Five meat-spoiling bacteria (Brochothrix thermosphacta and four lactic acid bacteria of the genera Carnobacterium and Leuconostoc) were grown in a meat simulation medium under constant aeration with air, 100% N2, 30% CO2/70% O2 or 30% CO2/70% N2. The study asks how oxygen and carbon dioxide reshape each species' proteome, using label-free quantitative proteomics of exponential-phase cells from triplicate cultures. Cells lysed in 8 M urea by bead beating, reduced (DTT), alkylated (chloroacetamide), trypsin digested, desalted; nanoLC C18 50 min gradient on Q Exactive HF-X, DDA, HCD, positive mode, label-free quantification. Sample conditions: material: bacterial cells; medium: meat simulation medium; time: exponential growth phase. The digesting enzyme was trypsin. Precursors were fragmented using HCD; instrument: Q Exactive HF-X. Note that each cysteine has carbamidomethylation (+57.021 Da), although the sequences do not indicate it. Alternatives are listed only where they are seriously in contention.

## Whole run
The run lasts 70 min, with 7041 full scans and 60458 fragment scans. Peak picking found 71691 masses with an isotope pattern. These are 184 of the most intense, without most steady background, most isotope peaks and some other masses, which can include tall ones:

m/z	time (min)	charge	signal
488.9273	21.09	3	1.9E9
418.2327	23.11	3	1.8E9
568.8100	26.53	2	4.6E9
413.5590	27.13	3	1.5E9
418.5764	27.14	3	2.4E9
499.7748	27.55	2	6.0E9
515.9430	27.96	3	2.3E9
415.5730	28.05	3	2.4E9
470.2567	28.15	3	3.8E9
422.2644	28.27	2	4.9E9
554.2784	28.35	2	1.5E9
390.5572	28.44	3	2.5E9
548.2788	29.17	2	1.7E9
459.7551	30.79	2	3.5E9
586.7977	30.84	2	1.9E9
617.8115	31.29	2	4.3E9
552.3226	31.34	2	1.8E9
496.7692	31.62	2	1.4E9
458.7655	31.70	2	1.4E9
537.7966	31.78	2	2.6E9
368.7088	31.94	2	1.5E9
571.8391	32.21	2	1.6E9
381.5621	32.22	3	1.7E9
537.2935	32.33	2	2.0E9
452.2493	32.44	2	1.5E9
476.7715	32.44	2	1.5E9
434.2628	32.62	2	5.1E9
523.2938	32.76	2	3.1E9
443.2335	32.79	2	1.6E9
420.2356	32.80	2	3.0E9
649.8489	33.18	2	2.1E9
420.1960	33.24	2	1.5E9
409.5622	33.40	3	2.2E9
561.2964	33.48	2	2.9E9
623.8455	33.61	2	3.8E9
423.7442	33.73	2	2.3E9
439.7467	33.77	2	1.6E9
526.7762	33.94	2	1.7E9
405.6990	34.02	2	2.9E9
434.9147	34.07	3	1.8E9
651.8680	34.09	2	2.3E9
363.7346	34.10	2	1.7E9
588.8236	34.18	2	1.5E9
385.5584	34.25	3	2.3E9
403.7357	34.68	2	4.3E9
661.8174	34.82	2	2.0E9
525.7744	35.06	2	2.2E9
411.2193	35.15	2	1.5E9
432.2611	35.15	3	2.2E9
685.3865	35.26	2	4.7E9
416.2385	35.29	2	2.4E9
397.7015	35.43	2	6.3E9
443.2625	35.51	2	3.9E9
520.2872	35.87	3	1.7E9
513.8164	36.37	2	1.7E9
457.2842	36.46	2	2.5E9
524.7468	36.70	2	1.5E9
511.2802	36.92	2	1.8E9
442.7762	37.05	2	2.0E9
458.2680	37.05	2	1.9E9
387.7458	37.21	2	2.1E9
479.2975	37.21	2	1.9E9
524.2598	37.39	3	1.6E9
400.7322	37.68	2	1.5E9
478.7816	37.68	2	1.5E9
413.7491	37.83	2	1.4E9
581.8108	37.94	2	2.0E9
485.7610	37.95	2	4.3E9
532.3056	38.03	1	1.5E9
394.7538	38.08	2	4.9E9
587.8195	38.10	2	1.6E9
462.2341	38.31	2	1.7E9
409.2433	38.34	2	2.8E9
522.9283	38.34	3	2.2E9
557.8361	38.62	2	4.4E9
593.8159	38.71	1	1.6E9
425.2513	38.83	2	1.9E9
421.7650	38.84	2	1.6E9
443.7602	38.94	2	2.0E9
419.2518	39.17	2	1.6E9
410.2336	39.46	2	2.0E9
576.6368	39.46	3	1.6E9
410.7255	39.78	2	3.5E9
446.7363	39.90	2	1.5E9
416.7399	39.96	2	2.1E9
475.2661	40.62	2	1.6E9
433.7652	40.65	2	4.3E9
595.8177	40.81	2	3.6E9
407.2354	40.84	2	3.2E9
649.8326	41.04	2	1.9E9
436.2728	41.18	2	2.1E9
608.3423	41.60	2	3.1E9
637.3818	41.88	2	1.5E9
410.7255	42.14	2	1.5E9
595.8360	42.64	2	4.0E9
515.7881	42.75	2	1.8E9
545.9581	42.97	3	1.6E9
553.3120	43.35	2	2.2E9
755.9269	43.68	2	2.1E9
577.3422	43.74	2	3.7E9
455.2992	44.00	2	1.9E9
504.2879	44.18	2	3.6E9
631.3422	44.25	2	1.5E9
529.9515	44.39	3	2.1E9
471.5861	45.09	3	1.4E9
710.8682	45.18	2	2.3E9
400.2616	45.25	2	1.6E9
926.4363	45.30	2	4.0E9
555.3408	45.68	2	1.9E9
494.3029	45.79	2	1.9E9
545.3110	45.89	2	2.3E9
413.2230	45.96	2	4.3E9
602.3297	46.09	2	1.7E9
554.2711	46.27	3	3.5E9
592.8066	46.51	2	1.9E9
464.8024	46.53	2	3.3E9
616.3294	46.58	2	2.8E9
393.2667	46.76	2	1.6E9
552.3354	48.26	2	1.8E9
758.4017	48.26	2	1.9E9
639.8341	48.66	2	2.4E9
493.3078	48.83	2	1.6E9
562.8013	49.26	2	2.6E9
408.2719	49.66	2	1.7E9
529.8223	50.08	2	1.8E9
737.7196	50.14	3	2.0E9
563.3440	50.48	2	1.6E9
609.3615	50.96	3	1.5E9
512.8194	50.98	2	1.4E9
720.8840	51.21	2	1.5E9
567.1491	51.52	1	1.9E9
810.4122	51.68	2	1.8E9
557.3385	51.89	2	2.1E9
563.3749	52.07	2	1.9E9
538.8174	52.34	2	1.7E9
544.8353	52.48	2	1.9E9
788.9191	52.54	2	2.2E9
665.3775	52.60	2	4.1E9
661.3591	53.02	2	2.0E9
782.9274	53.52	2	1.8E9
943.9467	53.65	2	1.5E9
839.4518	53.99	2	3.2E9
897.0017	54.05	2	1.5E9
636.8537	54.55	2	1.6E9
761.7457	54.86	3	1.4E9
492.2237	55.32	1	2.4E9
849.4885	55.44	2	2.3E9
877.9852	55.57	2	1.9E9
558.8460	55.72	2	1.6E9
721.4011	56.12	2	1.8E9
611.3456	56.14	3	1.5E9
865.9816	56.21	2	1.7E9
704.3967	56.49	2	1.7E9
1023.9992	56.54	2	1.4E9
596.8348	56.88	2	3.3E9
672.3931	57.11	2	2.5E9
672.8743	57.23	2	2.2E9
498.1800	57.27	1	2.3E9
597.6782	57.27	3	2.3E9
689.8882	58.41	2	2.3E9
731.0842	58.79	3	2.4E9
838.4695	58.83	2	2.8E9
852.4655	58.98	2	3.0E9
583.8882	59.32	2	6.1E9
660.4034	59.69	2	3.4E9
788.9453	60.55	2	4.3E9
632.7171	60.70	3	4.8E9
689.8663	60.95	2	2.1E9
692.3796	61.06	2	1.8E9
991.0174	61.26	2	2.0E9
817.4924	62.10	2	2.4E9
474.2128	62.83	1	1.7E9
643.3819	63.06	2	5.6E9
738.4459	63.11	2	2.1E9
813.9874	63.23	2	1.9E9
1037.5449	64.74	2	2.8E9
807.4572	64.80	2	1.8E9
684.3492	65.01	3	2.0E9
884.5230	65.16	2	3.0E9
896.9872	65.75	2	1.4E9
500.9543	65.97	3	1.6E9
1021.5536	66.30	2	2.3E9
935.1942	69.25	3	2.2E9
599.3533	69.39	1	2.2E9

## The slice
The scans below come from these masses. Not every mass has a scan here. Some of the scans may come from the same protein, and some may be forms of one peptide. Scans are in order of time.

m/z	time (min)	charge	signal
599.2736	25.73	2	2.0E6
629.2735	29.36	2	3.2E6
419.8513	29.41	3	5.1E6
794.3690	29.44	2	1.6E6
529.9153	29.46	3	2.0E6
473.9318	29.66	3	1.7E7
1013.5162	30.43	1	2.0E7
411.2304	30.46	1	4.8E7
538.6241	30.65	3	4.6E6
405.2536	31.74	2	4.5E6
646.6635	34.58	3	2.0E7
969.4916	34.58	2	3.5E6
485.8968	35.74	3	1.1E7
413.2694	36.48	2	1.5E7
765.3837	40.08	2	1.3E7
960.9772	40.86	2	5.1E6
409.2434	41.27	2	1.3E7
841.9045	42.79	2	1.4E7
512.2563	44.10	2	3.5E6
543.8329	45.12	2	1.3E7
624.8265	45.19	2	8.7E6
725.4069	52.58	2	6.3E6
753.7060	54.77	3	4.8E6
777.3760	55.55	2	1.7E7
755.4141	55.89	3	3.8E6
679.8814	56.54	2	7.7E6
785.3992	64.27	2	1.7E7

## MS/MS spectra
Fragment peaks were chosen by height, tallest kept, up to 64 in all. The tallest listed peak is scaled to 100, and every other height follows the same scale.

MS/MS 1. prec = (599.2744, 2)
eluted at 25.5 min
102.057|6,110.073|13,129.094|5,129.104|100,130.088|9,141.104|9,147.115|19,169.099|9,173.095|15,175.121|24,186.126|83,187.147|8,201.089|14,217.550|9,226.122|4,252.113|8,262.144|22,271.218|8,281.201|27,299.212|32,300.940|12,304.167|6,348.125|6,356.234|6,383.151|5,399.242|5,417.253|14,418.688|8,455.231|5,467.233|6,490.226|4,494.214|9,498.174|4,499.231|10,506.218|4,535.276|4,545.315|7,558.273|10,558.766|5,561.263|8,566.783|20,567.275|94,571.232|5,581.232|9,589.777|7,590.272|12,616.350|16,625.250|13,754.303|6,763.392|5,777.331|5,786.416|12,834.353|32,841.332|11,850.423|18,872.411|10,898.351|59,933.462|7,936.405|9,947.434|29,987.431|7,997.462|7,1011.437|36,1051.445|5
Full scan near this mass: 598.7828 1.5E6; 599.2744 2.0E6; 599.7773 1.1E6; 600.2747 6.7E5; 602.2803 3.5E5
Candidate: AEM(ox)SM(ox)AQLER [0.90]
From: Transcription termination factor Rho (rho, A0A1D2K5V7)
Fragment ions: 175.121 y1, 304.167 y2, 417.253 y3, 545.315 y4, 616.350 y5, 763.392 y6, 850.423 y7, 997.462 y8, 499.231 y8^2, 201.089 b2, 348.125 b3, 399.242 y3-H2O, 933.462 y8-CH4SO, 467.233 y8-CH4SO^2, 490.226 y8-H2O^2, 173.095 a2, 567.275 precursor-CH4SO^2, 590.272 precursor-H2O^2, 102.057 imm(E)
Further peaks fit a co-eluting peptide: GKIGSEMGM(ox)DR (2+), giving 186.126 b2, 299.212 b3, 356.234 b4, 625.250 y5, 841.332 y7, 898.351 y8, 1011.437 y9

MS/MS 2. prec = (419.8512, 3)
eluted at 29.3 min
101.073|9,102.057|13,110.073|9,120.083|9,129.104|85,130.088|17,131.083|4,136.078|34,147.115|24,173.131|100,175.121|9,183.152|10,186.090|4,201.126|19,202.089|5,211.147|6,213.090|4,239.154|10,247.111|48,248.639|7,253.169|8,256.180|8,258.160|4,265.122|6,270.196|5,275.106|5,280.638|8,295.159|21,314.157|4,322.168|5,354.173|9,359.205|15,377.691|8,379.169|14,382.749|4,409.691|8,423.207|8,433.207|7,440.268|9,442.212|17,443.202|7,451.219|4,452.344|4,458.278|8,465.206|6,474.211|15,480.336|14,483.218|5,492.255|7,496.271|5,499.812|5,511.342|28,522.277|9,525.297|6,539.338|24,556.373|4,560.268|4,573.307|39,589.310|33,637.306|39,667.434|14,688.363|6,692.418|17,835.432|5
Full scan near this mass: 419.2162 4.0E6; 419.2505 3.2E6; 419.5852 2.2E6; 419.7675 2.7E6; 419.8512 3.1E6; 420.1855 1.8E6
Candidate: EYEEFHTM(ox)R [0.99]
From: Putative phosphoglycerate mutase (BTBSAS_60053, A0A2X0Q2N4)
Fragment ions: 175.121 y1, 423.207 y3, 560.268 y4, 280.638 y4^2, 354.173 y5^2, 483.218 y7^2, 258.160 y2-CH4SO, 496.271 y4-CH4SO, 248.639 y4-CH4SO^2, 409.691 y6-H2O^2, 451.219 y7-CH4SO^2, 474.211 y7-H2O^2, 275.106 b2-H2O, 102.057 a1, 265.122 a2, 110.073 imm(H), 120.083 imm(F), 136.078 imm(Y)

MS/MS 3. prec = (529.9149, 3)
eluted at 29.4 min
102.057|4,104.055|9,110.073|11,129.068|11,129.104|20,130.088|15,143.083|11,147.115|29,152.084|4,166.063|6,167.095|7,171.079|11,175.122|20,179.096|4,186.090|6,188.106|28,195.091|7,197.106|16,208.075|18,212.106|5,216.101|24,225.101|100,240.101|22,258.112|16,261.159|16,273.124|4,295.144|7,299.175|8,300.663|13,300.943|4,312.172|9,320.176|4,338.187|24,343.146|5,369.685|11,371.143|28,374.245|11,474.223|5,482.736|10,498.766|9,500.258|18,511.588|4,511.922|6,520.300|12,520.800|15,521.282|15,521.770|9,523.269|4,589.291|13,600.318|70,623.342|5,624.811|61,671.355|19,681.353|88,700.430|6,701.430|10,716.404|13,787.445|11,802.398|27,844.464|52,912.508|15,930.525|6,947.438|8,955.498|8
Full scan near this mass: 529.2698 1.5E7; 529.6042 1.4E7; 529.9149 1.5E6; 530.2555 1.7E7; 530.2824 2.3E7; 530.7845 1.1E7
Candidate: HM(ox)NLESSPEDVSAR [0.60]
From: Transcription termination factor Rho (rho, A0A1D2K5V7), if the peptide is right
Fragment ions: 175.122 y1, 167.095 y3^2, 947.438 y9, 474.223 y9^2, 371.143 a3, 104.055 imm(M), 110.073 imm(H)

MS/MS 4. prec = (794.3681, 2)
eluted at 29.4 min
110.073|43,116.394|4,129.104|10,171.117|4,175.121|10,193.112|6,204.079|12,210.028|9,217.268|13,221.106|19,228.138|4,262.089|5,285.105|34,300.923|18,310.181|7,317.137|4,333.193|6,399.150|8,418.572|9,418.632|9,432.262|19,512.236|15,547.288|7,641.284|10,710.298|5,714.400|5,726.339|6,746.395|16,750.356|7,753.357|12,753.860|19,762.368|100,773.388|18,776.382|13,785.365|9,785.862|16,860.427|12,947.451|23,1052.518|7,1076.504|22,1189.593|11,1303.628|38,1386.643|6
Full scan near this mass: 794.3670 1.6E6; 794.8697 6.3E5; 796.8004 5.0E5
Candidate: HM(ox)NLESSPEDVSAR [0.99]
From: Transcription termination factor Rho (rho, A0A1D2K5V7)
Fragment ions: 175.121 y1, 333.193 y3, 432.262 y4, 547.288 y5, 773.388 y7, 860.427 y8, 947.451 y9, 1076.504 y10, 1189.593 y11, 1303.628 y12, 285.105 b2, 399.150 b3, 512.236 b4, 641.284 b5, 221.106 b2-CH4SO, 710.298 b6-H2O, 762.368 precursor-CH4SO^2, 785.365 precursor-H2O^2, 785.862 precursor-NH3^2, 228.138 internal NL, 262.089 internal M(ox)N, 110.073 imm(H)

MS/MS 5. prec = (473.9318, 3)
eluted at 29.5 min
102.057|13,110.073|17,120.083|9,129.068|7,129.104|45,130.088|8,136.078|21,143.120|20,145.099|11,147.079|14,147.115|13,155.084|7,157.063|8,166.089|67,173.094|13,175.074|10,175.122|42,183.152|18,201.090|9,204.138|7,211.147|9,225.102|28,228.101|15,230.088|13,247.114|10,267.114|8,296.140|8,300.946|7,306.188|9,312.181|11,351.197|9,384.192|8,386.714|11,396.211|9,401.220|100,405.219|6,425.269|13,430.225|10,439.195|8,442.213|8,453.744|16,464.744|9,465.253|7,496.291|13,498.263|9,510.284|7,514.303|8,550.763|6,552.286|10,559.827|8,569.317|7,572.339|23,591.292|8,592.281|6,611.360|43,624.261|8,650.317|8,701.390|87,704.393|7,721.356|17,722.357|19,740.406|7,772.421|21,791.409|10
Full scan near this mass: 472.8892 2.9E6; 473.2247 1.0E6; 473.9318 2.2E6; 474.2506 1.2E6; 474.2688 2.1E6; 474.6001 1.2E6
Candidate: ATEHLKEPLPER [0.99]
From: Glycosyltransferase (CNY62_06940, A0A291BY00)
Fragment ions: 175.122 y1, 401.220 y3, 514.303 y4, 611.360 y5, 740.406 y6, 559.827 y9^2, 173.094 b2, 439.195 b4, 552.286 b5, 405.219 b7^2, 453.744 b8^2, 510.284 b9^2, 384.192 y3-NH3, 496.291 y4-H2O, 155.084 b2-H2O, 791.409 b7-H2O, 396.211 b7-H2O^2, 145.099 a2, 102.057 imm(E), 110.073 imm(H)

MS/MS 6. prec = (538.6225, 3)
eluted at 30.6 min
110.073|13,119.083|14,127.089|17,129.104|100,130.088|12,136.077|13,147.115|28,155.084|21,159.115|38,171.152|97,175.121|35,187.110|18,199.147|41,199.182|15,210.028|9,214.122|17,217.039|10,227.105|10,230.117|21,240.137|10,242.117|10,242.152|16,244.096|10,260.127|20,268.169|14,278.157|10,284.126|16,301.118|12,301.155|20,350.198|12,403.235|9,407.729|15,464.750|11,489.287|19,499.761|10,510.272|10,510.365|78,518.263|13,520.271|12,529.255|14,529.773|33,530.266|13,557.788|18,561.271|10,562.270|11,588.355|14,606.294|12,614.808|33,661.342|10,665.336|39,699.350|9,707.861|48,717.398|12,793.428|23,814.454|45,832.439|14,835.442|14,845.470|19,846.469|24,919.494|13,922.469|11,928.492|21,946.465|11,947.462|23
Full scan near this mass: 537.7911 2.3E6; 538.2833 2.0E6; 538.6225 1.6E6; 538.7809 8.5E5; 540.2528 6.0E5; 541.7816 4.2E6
Candidate: VVSVNGENPEVAKDR picked at isotope +1 [0.99]
From: Transcription termination factor Rho (rho, A0A1D2K5V7)
Fragment ions: 175.121 y1, 489.287 y4, 588.355 y5, 717.398 y6, 814.454 y7, 407.729 y7^2, 928.492 y8, 464.750 y8^2, 557.788 y10^2, 614.808 y11^2, 707.861 y13^2, 199.147 b2, 350.198 y6-H2O^2, 520.271 y9-H2O^2, 606.294 y11-NH3^2, 699.350 y13-NH3^2, 268.169 b3-H2O, 171.152 a2, 301.118 internal NGE, 301.155 internal SVN

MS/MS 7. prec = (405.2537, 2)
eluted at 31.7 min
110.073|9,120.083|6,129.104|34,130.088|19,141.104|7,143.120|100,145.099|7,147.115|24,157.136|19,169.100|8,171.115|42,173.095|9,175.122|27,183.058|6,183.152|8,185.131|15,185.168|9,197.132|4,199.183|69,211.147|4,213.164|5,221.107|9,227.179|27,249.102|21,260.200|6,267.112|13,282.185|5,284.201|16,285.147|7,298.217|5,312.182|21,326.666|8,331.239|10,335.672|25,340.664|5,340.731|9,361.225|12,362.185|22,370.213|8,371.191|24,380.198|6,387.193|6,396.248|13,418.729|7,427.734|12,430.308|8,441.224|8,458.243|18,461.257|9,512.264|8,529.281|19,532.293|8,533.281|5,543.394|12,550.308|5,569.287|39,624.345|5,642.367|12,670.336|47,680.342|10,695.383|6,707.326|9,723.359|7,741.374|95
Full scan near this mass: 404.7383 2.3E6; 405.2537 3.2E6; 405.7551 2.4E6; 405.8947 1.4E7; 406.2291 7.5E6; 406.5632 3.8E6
Candidate: EHLVALK [0.99]
From: Isocitrate dehydrogenase [NADP] (icd, A0A1D2KYG9)
Fragment ions: 147.115 y1, 260.200 y2, 331.239 y3, 430.308 y4, 543.394 y5, 340.731 y6^2, 267.112 b2, 380.198 b3, 550.308 b5, 129.104 y1-H2O, 130.088 y1-NH3, 249.102 b2-H2O, 362.185 b3-H2O, 461.257 b4-H2O, 532.293 b5-H2O, 396.248 precursor-H2O^2, 110.073 imm(H)

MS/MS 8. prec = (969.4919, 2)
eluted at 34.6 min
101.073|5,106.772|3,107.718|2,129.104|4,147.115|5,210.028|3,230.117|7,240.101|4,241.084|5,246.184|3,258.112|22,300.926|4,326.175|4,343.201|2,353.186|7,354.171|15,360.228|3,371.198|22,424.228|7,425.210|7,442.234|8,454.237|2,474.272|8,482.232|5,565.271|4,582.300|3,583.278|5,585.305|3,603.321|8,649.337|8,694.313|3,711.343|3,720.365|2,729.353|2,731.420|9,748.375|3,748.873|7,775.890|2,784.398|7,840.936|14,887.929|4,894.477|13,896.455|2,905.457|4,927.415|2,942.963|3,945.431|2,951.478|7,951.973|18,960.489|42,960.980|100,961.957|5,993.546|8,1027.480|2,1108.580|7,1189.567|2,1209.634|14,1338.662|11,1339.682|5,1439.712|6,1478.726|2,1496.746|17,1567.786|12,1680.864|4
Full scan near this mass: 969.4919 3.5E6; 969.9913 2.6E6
Candidate: QELAGTETDVYKENNVK [0.99]
From: ABC transporter permease (oppC, A0A1D2KNP5)
Fragment ions: 147.115 y1, 246.184 y2, 360.228 y3, 474.272 y4, 603.321 y5, 731.420 y6, 894.477 y7, 993.546 y8, 1108.580 y9, 1209.634 y10, 1338.662 y11, 1439.712 y12, 720.365 y12^2, 1496.746 y13, 748.873 y13^2, 1567.786 y14, 784.398 y14^2, 1680.864 y15, 840.936 y15^2, 905.457 y16^2, 258.112 b2, 371.198 b3, 442.234 b4, 729.353 b7, 945.431 b9, 129.104 y1-H2O, 585.305 y5-H2O, 1478.726 y13-H2O, 775.890 y14-NH3^2, 896.455 y16-H2O^2, 240.101 b2-H2O, 241.084 b2-NH3, 353.186 b3-H2O, 354.171 b3-NH3, 424.228 b4-H2O, 425.210 b4-NH3, 482.232 b5-NH3, 582.300 b6-H2O, 583.278 b6-NH3, 711.343 b7-H2O, 927.415 b9-H2O, 1027.480 b10-NH3, 1189.567 b11-H2O, 887.929 b16-NH3^2, 101.073 a1, 230.117 a2, 343.201 a3, 960.489 precursor-H2O^2, 960.980 precursor-NH3^2

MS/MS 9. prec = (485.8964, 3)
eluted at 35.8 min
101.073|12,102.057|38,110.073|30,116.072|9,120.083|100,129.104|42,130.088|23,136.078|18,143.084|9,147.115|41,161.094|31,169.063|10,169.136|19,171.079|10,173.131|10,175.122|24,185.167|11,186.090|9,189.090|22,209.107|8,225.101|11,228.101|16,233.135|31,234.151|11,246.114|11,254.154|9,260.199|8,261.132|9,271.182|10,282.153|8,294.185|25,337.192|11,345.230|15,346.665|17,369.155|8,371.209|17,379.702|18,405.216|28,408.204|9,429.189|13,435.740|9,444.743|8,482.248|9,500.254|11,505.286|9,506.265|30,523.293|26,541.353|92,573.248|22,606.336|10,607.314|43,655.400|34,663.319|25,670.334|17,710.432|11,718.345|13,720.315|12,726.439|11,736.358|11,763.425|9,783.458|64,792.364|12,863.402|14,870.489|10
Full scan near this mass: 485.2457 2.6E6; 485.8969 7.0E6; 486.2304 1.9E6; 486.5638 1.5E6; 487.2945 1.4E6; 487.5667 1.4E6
Candidate: GSHSGFFETTTER [0.98]
From: Glycosyltransferase (CNY62_06940, A0A291BY00)
Fragment ions: 175.122 y1, 405.216 y3, 506.265 y4, 607.314 y5, 736.358 y6, 369.155 b4, 573.248 b6, 720.315 b7, 718.345 y6-H2O, 102.057 imm(E), 110.073 imm(H), 120.083 imm(F)
Further peaks fit a co-eluting peptide: M(ox)LFGQAEYEHSK (3+), giving 147.115 y1, 234.151 y2, 261.132 b2, 371.209 y3, 408.204 b3, 500.254 y4, 663.319 y5, 792.364 y6, 863.402 y7

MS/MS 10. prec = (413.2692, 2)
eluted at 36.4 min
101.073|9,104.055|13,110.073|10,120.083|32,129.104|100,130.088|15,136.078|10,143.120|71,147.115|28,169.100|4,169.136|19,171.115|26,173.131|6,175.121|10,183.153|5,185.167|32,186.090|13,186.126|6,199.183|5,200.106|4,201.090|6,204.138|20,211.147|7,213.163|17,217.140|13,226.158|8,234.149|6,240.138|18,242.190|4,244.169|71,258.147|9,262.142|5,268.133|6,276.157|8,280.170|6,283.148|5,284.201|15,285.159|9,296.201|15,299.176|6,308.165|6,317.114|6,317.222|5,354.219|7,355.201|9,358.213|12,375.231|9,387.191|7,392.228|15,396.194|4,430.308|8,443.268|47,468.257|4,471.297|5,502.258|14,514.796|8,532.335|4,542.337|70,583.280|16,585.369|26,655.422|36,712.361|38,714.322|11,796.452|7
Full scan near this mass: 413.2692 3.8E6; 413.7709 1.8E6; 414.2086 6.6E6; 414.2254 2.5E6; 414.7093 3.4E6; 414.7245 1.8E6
Candidate: GLIVAQPK [0.99]
From: Transcription termination factor Rho (rho, A0A1D2K5V7)
Fragment ions: 147.115 y1, 244.169 y2, 443.268 y4, 542.337 y5, 655.422 y6, 171.115 b2, 284.201 b3, 129.104 y1-H2O, 130.088 y1-NH3, 226.158 y2-H2O, 354.219 y3-H2O, 355.201 y3-NH3, 143.120 a2, 299.176 internal VAQ, 101.073 imm(Q)

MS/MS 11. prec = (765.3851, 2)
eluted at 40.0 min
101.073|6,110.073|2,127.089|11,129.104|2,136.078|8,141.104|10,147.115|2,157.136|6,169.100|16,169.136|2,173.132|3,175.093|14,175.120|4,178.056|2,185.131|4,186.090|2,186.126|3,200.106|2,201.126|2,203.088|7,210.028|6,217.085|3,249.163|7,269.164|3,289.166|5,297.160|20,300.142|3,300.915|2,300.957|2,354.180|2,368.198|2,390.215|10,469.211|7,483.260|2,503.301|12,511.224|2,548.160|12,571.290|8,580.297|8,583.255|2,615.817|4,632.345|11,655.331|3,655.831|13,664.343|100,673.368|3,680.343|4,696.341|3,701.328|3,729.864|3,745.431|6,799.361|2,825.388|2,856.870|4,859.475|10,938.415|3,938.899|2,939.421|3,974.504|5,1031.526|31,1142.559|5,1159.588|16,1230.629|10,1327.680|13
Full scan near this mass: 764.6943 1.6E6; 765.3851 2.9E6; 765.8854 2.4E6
Candidate: AMPAQGDNLELTNR [0.99]
From: Transcription termination factor Rho (rho, A0A1D2K5V7)
Fragment ions: 175.120 y1, 289.166 y2, 390.215 y3, 503.301 y4, 632.345 y5, 745.431 y6, 859.475 y7, 974.504 y8, 1031.526 y9, 1159.588 y10, 580.297 y10^2, 1230.629 y11, 615.817 y11^2, 1327.680 y12, 664.343 y12^2, 729.864 y13^2, 203.088 b2, 300.142 b3, 1142.559 y10-NH3, 571.290 y10-H2O^2, 655.831 y12-NH3^2, 175.093 a2, 141.104 internal PA-CO, 169.100 internal PA, 186.090 internal QG, 200.106 internal AQ, 297.160 internal PAQ, 354.180 internal PAQG, 469.211 internal PAQGD, 583.255 internal PAQGDN, 101.073 imm(Q)

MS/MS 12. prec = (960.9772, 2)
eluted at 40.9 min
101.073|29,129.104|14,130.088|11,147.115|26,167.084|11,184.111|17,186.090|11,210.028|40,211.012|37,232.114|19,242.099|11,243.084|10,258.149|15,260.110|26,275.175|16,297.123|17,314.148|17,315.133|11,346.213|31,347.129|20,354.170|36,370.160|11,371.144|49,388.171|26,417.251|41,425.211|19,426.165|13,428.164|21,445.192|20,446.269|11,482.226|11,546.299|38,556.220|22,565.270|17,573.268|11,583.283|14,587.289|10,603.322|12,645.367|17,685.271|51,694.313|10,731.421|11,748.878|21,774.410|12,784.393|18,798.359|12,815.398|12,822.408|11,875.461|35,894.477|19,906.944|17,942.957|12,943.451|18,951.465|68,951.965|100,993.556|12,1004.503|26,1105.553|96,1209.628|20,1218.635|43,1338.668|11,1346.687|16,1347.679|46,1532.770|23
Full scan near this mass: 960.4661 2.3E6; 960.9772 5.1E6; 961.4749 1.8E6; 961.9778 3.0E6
Compared with scan 8, this peptide measures about 17.03 Da lighter. The peaks in common include scan 8's y5, y6, y7, y8, y10, y11, y13^2 and y14^2. Shifted by that mass: scan 8's b3 to 354.170, b4 to 425.211.
Candidate: (pyro)-QELAGTETDVYKENNVK [0.98]
From: ABC transporter permease (oppC, A0A1D2KNP5)
Fragment ions: 147.115 y1, 603.322 y5, 731.421 y6, 894.477 y7, 993.556 y8, 1209.628 y10, 1338.668 y11, 748.878 y13^2, 784.393 y14^2, 354.170 b3, 425.211 b4, 482.226 b5, 583.283 b6, 129.104 y1-H2O, 130.088 y1-NH3, 565.270 b6-H2O, 694.313 b7-H2O, 951.965 precursor-H2O^2, 101.073 imm(Q)
Further peaks fit a co-eluting peptide: QMQGQEITETEVEAAQK (2+), giving 260.110 b2, 275.175 y2, 346.213 y3, 388.171 b3, 417.251 y4, 445.192 b4, 546.299 y5, 645.367 y6, 774.410 y7, 875.461 y8, 1004.503 y9, 1105.553 y10, 1218.635 y11, 1347.679 y12, 1532.770 y14

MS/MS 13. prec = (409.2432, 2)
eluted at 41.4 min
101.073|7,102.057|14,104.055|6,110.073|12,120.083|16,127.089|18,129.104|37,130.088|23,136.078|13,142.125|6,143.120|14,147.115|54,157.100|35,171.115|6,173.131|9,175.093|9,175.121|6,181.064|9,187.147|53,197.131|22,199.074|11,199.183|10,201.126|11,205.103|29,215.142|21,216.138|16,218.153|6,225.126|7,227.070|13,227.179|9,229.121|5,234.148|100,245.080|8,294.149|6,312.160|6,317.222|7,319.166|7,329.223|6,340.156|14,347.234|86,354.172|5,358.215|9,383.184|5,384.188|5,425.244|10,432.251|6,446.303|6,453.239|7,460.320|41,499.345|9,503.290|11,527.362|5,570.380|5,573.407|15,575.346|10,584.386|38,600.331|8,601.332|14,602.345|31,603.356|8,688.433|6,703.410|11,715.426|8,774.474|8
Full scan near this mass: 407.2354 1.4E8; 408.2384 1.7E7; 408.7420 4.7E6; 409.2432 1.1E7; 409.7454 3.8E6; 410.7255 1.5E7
Candidate: EDLLLSK [0.98]
From: Transcription termination factor Rho (rho, A0A1D2K5V7)
Fragment ions: 147.115 y1, 234.148 y2, 347.234 y3, 460.320 y4, 573.407 y5, 688.433 y6, 245.080 b2, 129.104 y1-H2O, 130.088 y1-NH3, 216.138 y2-H2O, 329.223 y3-H2O, 227.070 b2-H2O, 340.156 b3-H2O, 453.239 b4-H2O, 102.057 a1

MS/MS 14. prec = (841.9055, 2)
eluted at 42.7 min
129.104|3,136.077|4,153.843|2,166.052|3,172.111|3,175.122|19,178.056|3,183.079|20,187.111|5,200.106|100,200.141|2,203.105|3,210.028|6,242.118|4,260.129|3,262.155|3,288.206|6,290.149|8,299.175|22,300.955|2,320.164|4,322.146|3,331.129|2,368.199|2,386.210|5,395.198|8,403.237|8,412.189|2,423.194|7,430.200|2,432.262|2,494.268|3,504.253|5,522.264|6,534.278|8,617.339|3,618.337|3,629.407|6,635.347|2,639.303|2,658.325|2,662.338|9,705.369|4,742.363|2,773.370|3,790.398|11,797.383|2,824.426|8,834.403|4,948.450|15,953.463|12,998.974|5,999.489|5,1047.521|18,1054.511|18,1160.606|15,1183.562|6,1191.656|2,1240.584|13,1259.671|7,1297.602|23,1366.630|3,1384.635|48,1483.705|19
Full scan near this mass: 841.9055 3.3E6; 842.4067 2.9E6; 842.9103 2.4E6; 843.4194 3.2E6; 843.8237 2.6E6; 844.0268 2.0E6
Candidate: AQVSGGETYQQMLDR [0.99]
From: Putative phosphoglycerate mutase (BTBSAS_60053, A0A2X0Q2N4)
Fragment ions: 175.122 y1, 290.149 y2, 403.237 y3, 534.278 y4, 662.338 y5, 790.398 y6, 953.463 y7, 1054.511 y8, 1183.562 y9, 1240.584 y10, 1297.602 y11, 1384.635 y12, 1483.705 y13, 742.363 y13^2, 200.106 b2, 299.175 b3, 386.210 b4, 773.370 y6-NH3, 1366.630 y12-H2O, 797.383 y14-H2O^2, 183.079 b2-NH3, 368.199 b4-H2O, 172.111 a2, 187.111 internal VS, 331.129 internal SGGE, 136.077 imm(Y)
Further peaks fit a co-eluting peptide: TTGYVIVNESGEAVSR (2+), giving 203.105 b2, 260.129 b3, 262.155 y2, 423.194 b4, 432.262 y4, 522.264 b5, 635.347 b6, 834.403 y8, 948.450 y9, 1047.521 y10, 1160.606 y11, 1259.671 y12

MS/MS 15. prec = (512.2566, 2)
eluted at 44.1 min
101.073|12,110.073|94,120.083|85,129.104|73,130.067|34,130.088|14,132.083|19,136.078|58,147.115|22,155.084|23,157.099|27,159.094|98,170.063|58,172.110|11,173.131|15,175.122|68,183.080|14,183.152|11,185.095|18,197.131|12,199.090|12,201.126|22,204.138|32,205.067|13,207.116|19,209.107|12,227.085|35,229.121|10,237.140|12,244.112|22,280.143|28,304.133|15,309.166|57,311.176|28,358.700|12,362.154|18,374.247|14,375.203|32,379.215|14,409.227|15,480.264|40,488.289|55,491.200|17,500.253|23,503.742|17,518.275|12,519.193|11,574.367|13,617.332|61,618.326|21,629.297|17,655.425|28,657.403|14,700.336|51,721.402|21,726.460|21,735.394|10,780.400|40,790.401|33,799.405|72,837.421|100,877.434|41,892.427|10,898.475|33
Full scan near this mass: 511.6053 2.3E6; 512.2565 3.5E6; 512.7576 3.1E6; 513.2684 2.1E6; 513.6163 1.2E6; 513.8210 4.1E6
Candidate: WGYELAER [0.99]
From: Isocitrate dehydrogenase [NADP] (icd, A0A1D2KYG9)
Fragment ions: 175.122 y1, 375.203 y3, 488.289 y4, 617.332 y5, 780.400 y6, 837.421 y7, 244.112 b2, 503.742 precursor-NH3^2, 136.078 imm(Y), 159.094 imm(W)

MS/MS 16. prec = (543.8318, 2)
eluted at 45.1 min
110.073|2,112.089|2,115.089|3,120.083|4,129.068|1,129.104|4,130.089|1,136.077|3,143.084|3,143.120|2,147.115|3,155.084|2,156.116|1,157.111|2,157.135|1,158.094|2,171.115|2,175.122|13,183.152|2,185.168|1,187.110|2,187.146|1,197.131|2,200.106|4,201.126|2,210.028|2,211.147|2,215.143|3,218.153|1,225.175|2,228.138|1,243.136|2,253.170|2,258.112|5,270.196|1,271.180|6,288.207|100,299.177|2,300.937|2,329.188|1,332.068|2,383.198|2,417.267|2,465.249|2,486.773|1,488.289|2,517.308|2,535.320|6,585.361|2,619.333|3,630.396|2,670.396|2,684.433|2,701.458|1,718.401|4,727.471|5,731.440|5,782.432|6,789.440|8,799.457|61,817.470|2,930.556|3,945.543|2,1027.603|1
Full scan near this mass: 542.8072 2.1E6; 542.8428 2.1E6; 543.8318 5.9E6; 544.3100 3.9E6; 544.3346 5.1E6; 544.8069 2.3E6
Candidate: RIFPAVDIR [0.99]
From: Transcription termination factor Rho (rho, A0A1D2K5V7)
Fragment ions: 175.122 y1, 288.207 y2, 670.396 y6, 817.470 y7, 930.556 y8, 270.196 b2, 417.267 b3, 585.361 b5, 684.433 b6, 799.457 b7, 157.111 y1-H2O, 158.094 y1-NH3, 271.180 y2-NH3, 253.170 b2-NH3, 782.432 b7-NH3, 535.320 precursor-NH3^2, 143.120 internal AV-CO, 171.115 internal AV, 383.198 internal PAVD, 112.089 imm(R-NH3), 120.083 imm(F)
Further peaks fit a co-eluting peptide: AADVTIADIAK (2+), giving 143.084 b2, 147.115 y1, 218.153 y2, 258.112 b3, 517.308 y5, 630.396 y6, 731.440 y7, 945.543 y9

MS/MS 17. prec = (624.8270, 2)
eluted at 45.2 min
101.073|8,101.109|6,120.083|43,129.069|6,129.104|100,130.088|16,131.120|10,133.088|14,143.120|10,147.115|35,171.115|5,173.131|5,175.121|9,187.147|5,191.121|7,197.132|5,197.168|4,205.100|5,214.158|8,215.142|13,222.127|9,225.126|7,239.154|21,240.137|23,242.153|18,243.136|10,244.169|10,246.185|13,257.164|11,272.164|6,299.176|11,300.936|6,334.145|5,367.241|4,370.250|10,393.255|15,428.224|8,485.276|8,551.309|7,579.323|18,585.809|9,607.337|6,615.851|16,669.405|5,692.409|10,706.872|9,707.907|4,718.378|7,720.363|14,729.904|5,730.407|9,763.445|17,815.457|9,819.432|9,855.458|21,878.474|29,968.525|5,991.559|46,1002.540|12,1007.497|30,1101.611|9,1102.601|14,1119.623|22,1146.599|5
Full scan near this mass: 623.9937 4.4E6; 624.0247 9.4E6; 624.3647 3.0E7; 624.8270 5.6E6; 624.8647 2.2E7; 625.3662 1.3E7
Candidate: LQGMVSELTDR [0.90]
From: Glycosyltransferase (CNY62_06940, A0A291BY00)
Fragment ions: 175.121 y1, 720.363 y6, 819.432 y7, 1007.497 y9, 242.153 b2, 299.176 b3, 225.126 b2-NH3, 214.158 a2, 101.073 imm(Q)

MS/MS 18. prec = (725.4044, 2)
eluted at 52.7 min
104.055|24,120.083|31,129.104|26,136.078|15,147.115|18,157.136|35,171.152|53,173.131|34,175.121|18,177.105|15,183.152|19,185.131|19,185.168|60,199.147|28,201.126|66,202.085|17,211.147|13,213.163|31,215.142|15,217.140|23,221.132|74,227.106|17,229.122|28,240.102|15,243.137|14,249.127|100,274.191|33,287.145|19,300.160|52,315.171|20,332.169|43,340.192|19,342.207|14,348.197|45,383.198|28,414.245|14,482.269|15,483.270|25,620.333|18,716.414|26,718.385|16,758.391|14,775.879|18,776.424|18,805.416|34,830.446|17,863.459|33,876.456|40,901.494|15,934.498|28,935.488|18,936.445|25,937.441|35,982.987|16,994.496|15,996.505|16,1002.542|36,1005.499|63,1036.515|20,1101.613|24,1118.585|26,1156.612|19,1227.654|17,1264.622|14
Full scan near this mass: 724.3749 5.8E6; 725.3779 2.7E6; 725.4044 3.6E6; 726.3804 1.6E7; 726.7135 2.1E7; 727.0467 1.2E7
Candidate: TFVVTANPEIVMK picked at isotope +1 [0.99]
From: Glycosyltransferase (CNY62_06940, A0A291BY00)
Fragment ions: 147.115 y1, 716.414 y6, 901.494 y8, 1002.542 y9, 1101.613 y10, 249.127 b2, 348.197 b3, 830.446 b8, 129.104 y1-H2O, 221.132 a2, 340.192 internal PEI, 342.207 internal EIV, 104.055 imm(M), 120.083 imm(F)

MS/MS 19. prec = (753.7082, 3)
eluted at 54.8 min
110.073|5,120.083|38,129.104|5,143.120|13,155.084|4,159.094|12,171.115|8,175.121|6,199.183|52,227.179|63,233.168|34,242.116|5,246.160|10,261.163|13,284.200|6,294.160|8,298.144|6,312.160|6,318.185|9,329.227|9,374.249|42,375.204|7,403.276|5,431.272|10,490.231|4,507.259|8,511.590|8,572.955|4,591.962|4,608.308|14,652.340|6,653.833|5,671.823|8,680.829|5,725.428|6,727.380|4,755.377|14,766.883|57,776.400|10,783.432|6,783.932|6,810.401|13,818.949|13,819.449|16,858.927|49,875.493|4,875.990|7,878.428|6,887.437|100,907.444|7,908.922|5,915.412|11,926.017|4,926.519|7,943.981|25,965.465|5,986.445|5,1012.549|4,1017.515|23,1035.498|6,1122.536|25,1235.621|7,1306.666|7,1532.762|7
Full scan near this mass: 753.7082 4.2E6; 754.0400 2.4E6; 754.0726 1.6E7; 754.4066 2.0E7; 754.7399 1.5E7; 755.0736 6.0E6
Candidate: AVGDVLKDVDFNACFTSTSGR [0.90]
From: Putative phosphoglycerate mutase (BTBSAS_60053, A0A2X0Q2N4)
Fragment ions: 175.121 y1, 507.259 y5, 608.308 y6, 755.377 y7, 915.412 y8, 986.445 y9, 171.115 b2, 1012.549 b10, 490.231 y5-NH3, 143.120 a2, 120.083 imm(F)

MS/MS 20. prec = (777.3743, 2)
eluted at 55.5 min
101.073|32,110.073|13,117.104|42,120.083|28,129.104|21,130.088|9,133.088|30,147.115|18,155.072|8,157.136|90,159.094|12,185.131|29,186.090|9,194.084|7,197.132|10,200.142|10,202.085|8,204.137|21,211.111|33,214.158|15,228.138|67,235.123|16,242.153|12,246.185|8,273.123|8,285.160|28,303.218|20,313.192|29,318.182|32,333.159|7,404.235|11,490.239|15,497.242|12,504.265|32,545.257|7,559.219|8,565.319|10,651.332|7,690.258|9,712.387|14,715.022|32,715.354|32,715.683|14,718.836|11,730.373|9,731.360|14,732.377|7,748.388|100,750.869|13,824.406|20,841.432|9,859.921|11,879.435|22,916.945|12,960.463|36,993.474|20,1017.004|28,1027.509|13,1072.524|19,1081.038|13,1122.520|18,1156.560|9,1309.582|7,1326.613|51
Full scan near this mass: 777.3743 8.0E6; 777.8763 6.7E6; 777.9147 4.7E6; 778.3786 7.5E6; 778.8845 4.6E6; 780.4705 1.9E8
Candidate: VQGFENMPFWNGK [0.99]
From: ABC transporter permease (oppC, A0A1D2KNP5)
Fragment ions: 147.115 y1, 204.137 y2, 318.182 y3, 504.265 y4, 651.332 y5, 748.388 y6, 879.435 y7, 993.474 y8, 497.242 y8^2, 1122.520 y9, 1326.613 y11, 228.138 b2, 285.160 b3, 129.104 y1-H2O, 130.088 y1-NH3, 731.360 y6-NH3, 1309.582 y11-NH3, 718.836 y12-H2O^2, 211.111 b2-NH3, 200.142 a2, 186.090 internal QG, 333.159 internal QGF, 545.257 internal PFWN, 101.073 imm(Q), 120.083 imm(F), 159.094 imm(W)

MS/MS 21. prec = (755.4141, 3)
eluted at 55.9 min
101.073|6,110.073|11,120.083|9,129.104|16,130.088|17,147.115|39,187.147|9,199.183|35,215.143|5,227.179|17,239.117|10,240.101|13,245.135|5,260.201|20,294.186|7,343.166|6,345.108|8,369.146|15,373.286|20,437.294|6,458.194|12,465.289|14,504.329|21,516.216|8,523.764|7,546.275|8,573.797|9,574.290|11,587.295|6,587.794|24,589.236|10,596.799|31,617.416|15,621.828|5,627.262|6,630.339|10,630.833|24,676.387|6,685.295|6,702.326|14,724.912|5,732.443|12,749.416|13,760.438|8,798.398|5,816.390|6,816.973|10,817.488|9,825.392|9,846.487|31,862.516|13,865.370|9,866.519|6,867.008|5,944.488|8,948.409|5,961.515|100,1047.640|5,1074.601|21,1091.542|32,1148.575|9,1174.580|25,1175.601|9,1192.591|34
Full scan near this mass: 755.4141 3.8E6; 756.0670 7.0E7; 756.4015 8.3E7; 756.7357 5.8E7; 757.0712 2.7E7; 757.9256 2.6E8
Candidate: QQEFVLAAQAMGKPTSGILFK [0.90]
From: ABC transporter permease (oppC, A0A1D2KNP5)
Fragment ions: 147.115 y1, 294.186 y2, 862.516 y8, 1047.640 y10, 724.912 y14^2, 816.973 y16^2, 129.104 y1-H2O, 130.088 y1-NH3, 239.117 b2-H2O, 240.101 b2-NH3, 369.146 b3-NH3, 516.216 b4-NH3, 101.073 a1, 749.416 precursor-H2O^3, 120.083 imm(F)

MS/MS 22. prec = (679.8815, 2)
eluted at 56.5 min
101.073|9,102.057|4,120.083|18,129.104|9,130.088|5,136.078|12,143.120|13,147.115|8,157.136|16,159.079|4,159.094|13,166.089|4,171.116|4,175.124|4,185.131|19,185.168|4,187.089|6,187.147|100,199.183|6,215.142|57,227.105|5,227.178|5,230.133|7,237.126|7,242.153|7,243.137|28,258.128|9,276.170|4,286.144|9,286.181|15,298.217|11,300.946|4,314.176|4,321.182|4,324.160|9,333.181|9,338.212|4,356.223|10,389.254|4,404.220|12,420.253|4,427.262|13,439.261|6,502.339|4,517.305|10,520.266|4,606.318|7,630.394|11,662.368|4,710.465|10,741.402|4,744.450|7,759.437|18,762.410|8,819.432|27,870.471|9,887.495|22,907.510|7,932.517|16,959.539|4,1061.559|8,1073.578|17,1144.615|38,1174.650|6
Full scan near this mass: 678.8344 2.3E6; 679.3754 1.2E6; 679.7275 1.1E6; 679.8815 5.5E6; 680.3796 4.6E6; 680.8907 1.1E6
Candidate: TIAWQEILAGEK [0.99]
From: Isocitrate dehydrogenase [NADP] (icd, A0A1D2KYG9)
Fragment ions: 147.115 y1, 333.181 y3, 404.220 y4, 517.305 y5, 630.394 y6, 759.437 y7, 887.495 y8, 1073.578 y9, 1144.615 y10, 215.142 b2, 286.181 b3, 129.104 y1-H2O, 130.088 y1-NH3, 870.471 y8-NH3, 187.147 a2, 199.183 internal IL-CO, 227.178 internal IL, 230.133 internal AW-CO, 242.153 internal LAG, 243.137 internal EI, 258.128 internal AW, 338.212 internal EIL-H2O, 356.223 internal EIL, 101.073 imm(Q), 102.057 imm(E), 159.094 imm(W)
Further peaks fit a co-eluting peptide: AILELGGVADVSSK (2+), giving 185.131 b2, 298.217 b3, 321.182 y3, 420.253 y4, 427.262 b4, 606.318 y6, 762.410 y8, 819.432 y9, 932.517 y10, 1061.559 y11, 1174.650 y12

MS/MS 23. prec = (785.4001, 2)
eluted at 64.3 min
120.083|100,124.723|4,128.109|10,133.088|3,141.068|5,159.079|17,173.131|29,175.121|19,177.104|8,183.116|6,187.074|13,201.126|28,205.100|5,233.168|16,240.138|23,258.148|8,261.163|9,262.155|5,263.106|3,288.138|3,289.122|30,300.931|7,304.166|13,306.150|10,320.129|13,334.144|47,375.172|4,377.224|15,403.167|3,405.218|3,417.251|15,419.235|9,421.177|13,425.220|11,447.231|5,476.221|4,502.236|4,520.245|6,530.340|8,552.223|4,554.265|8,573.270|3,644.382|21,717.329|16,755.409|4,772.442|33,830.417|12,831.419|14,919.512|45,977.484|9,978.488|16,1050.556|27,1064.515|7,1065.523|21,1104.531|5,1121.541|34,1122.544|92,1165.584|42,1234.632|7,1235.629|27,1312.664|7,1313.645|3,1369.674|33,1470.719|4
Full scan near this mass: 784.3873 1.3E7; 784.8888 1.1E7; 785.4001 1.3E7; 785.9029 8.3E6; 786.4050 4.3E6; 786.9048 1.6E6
Candidate: VTGFDMFQNLLER [0.99]
From: Glycosyltransferase (CNY62_06940, A0A291BY00)
Fragment ions: 175.121 y1, 304.166 y2, 417.251 y3, 530.340 y4, 644.382 y5, 772.442 y6, 919.512 y7, 1050.556 y8, 1165.584 y9, 1312.664 y10, 1369.674 y11, 1470.719 y12, 201.126 b2, 258.148 b3, 405.218 b4, 520.245 b5, 755.409 y6-NH3, 183.116 b2-H2O, 240.138 b3-H2O, 502.236 b5-H2O, 173.131 a2, 377.224 a4, 141.068 internal TG-H2O, 159.079 internal TG, 177.104 internal GF-CO, 205.100 internal GF, 263.106 internal FD, 288.138 internal TGF-H2O, 306.150 internal TGF, 320.129 internal GFD, 421.177 internal TGFD, 120.083 imm(F)
Further peaks fit a co-eluting peptide: DAFLGSFLYEYSR (2+), giving 187.074 b2, 262.155 y2, 334.144 b3, 425.220 y3, 447.231 b4, 554.265 y4, 717.329 y5, 830.417 y6, 977.484 y7, 1064.515 y8, 1121.541 y9, 1234.632 y10

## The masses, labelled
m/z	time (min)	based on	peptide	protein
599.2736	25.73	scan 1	AEM(ox)SM(ox)AQLER	rho
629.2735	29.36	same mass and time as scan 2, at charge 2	EYEEFHTM(ox)R	Putative phosphoglycerate mutase (A0A2X0Q2N4)
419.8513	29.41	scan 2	EYEEFHTM(ox)R	Putative phosphoglycerate mutase (A0A2X0Q2N4)
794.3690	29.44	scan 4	HM(ox)NLESSPEDVSAR	rho
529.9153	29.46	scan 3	HM(ox)NLESSPEDVSAR (uncertain)	rho, if the peptide is right
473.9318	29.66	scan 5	ATEHLKEPLPER	Glycosyltransferase (A0A291BY00)
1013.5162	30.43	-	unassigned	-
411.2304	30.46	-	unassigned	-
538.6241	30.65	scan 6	VVSVNGENPEVAKDR picked at isotope +1	rho
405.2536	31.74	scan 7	EHLVALK	icd
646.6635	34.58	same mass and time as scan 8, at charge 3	QELAGTETDVYKENNVK	oppC
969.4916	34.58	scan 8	QELAGTETDVYKENNVK	oppC
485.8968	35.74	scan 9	GSHSGFFETTTER	Glycosyltransferase (A0A291BY00)
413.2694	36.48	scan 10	GLIVAQPK	rho
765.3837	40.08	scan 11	AMPAQGDNLELTNR	rho
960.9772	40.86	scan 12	(pyro)-QELAGTETDVYKENNVK	oppC
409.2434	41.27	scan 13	EDLLLSK	rho
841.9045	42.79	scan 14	AQVSGGETYQQMLDR	Putative phosphoglycerate mutase (A0A2X0Q2N4)
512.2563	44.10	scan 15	WGYELAER	icd
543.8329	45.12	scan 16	RIFPAVDIR	rho
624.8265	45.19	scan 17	LQGMVSELTDR	Glycosyltransferase (A0A291BY00)
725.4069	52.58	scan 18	TFVVTANPEIVMK picked at isotope +1	Glycosyltransferase (A0A291BY00)
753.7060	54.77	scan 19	AVGDVLKDVDFNACFTSTSGR	Putative phosphoglycerate mutase (A0A2X0Q2N4)
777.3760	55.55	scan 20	VQGFENMPFWNGK	oppC
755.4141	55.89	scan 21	QQEFVLAAQAMGKPTSGILFK	oppC
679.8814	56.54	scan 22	TIAWQEILAGEK	icd
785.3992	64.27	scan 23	VTGFDMFQNLLER	Glycosyltransferase (A0A291BY00)

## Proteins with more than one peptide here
- Scans 1, 4, 6, 10, 11, 13 and 16: 7 peptides of Transcription termination factor Rho (rho, A0A1D2K5V7). These scans cover residues 2-11, 118-132, 146-159, 173-180, 352-360, 367-373 and 385-398 of its 424 residues. Scan 3 may belong here too.
- Scans 2, 14 and 19: 3 peptides of Putative phosphoglycerate mutase (BTBSAS_60053, A0A2X0Q2N4). These scans cover residues 41-61, 102-110 and 118-132 of its 212 residues.
- Scans 5, 9, 17, 18 and 23: 5 peptides of Glycosyltransferase (CNY62_06940, A0A291BY00). These scans cover residues 17-27, 34-46, 73-97 and 133-145 of its 243 residues.
- Scans 7, 15 and 22: 3 peptides of Isocitrate dehydrogenase [NADP] (icd, A0A1D2KYG9). These scans cover residues 54-65, 84-90 and 234-241 of its 422 residues.
- Scans 8, 12, 20 and 21: 3 peptides of ABC transporter permease (oppC, A0A1D2KNP5). These scans cover residues 87-116 and 229-249 of its 340 residues.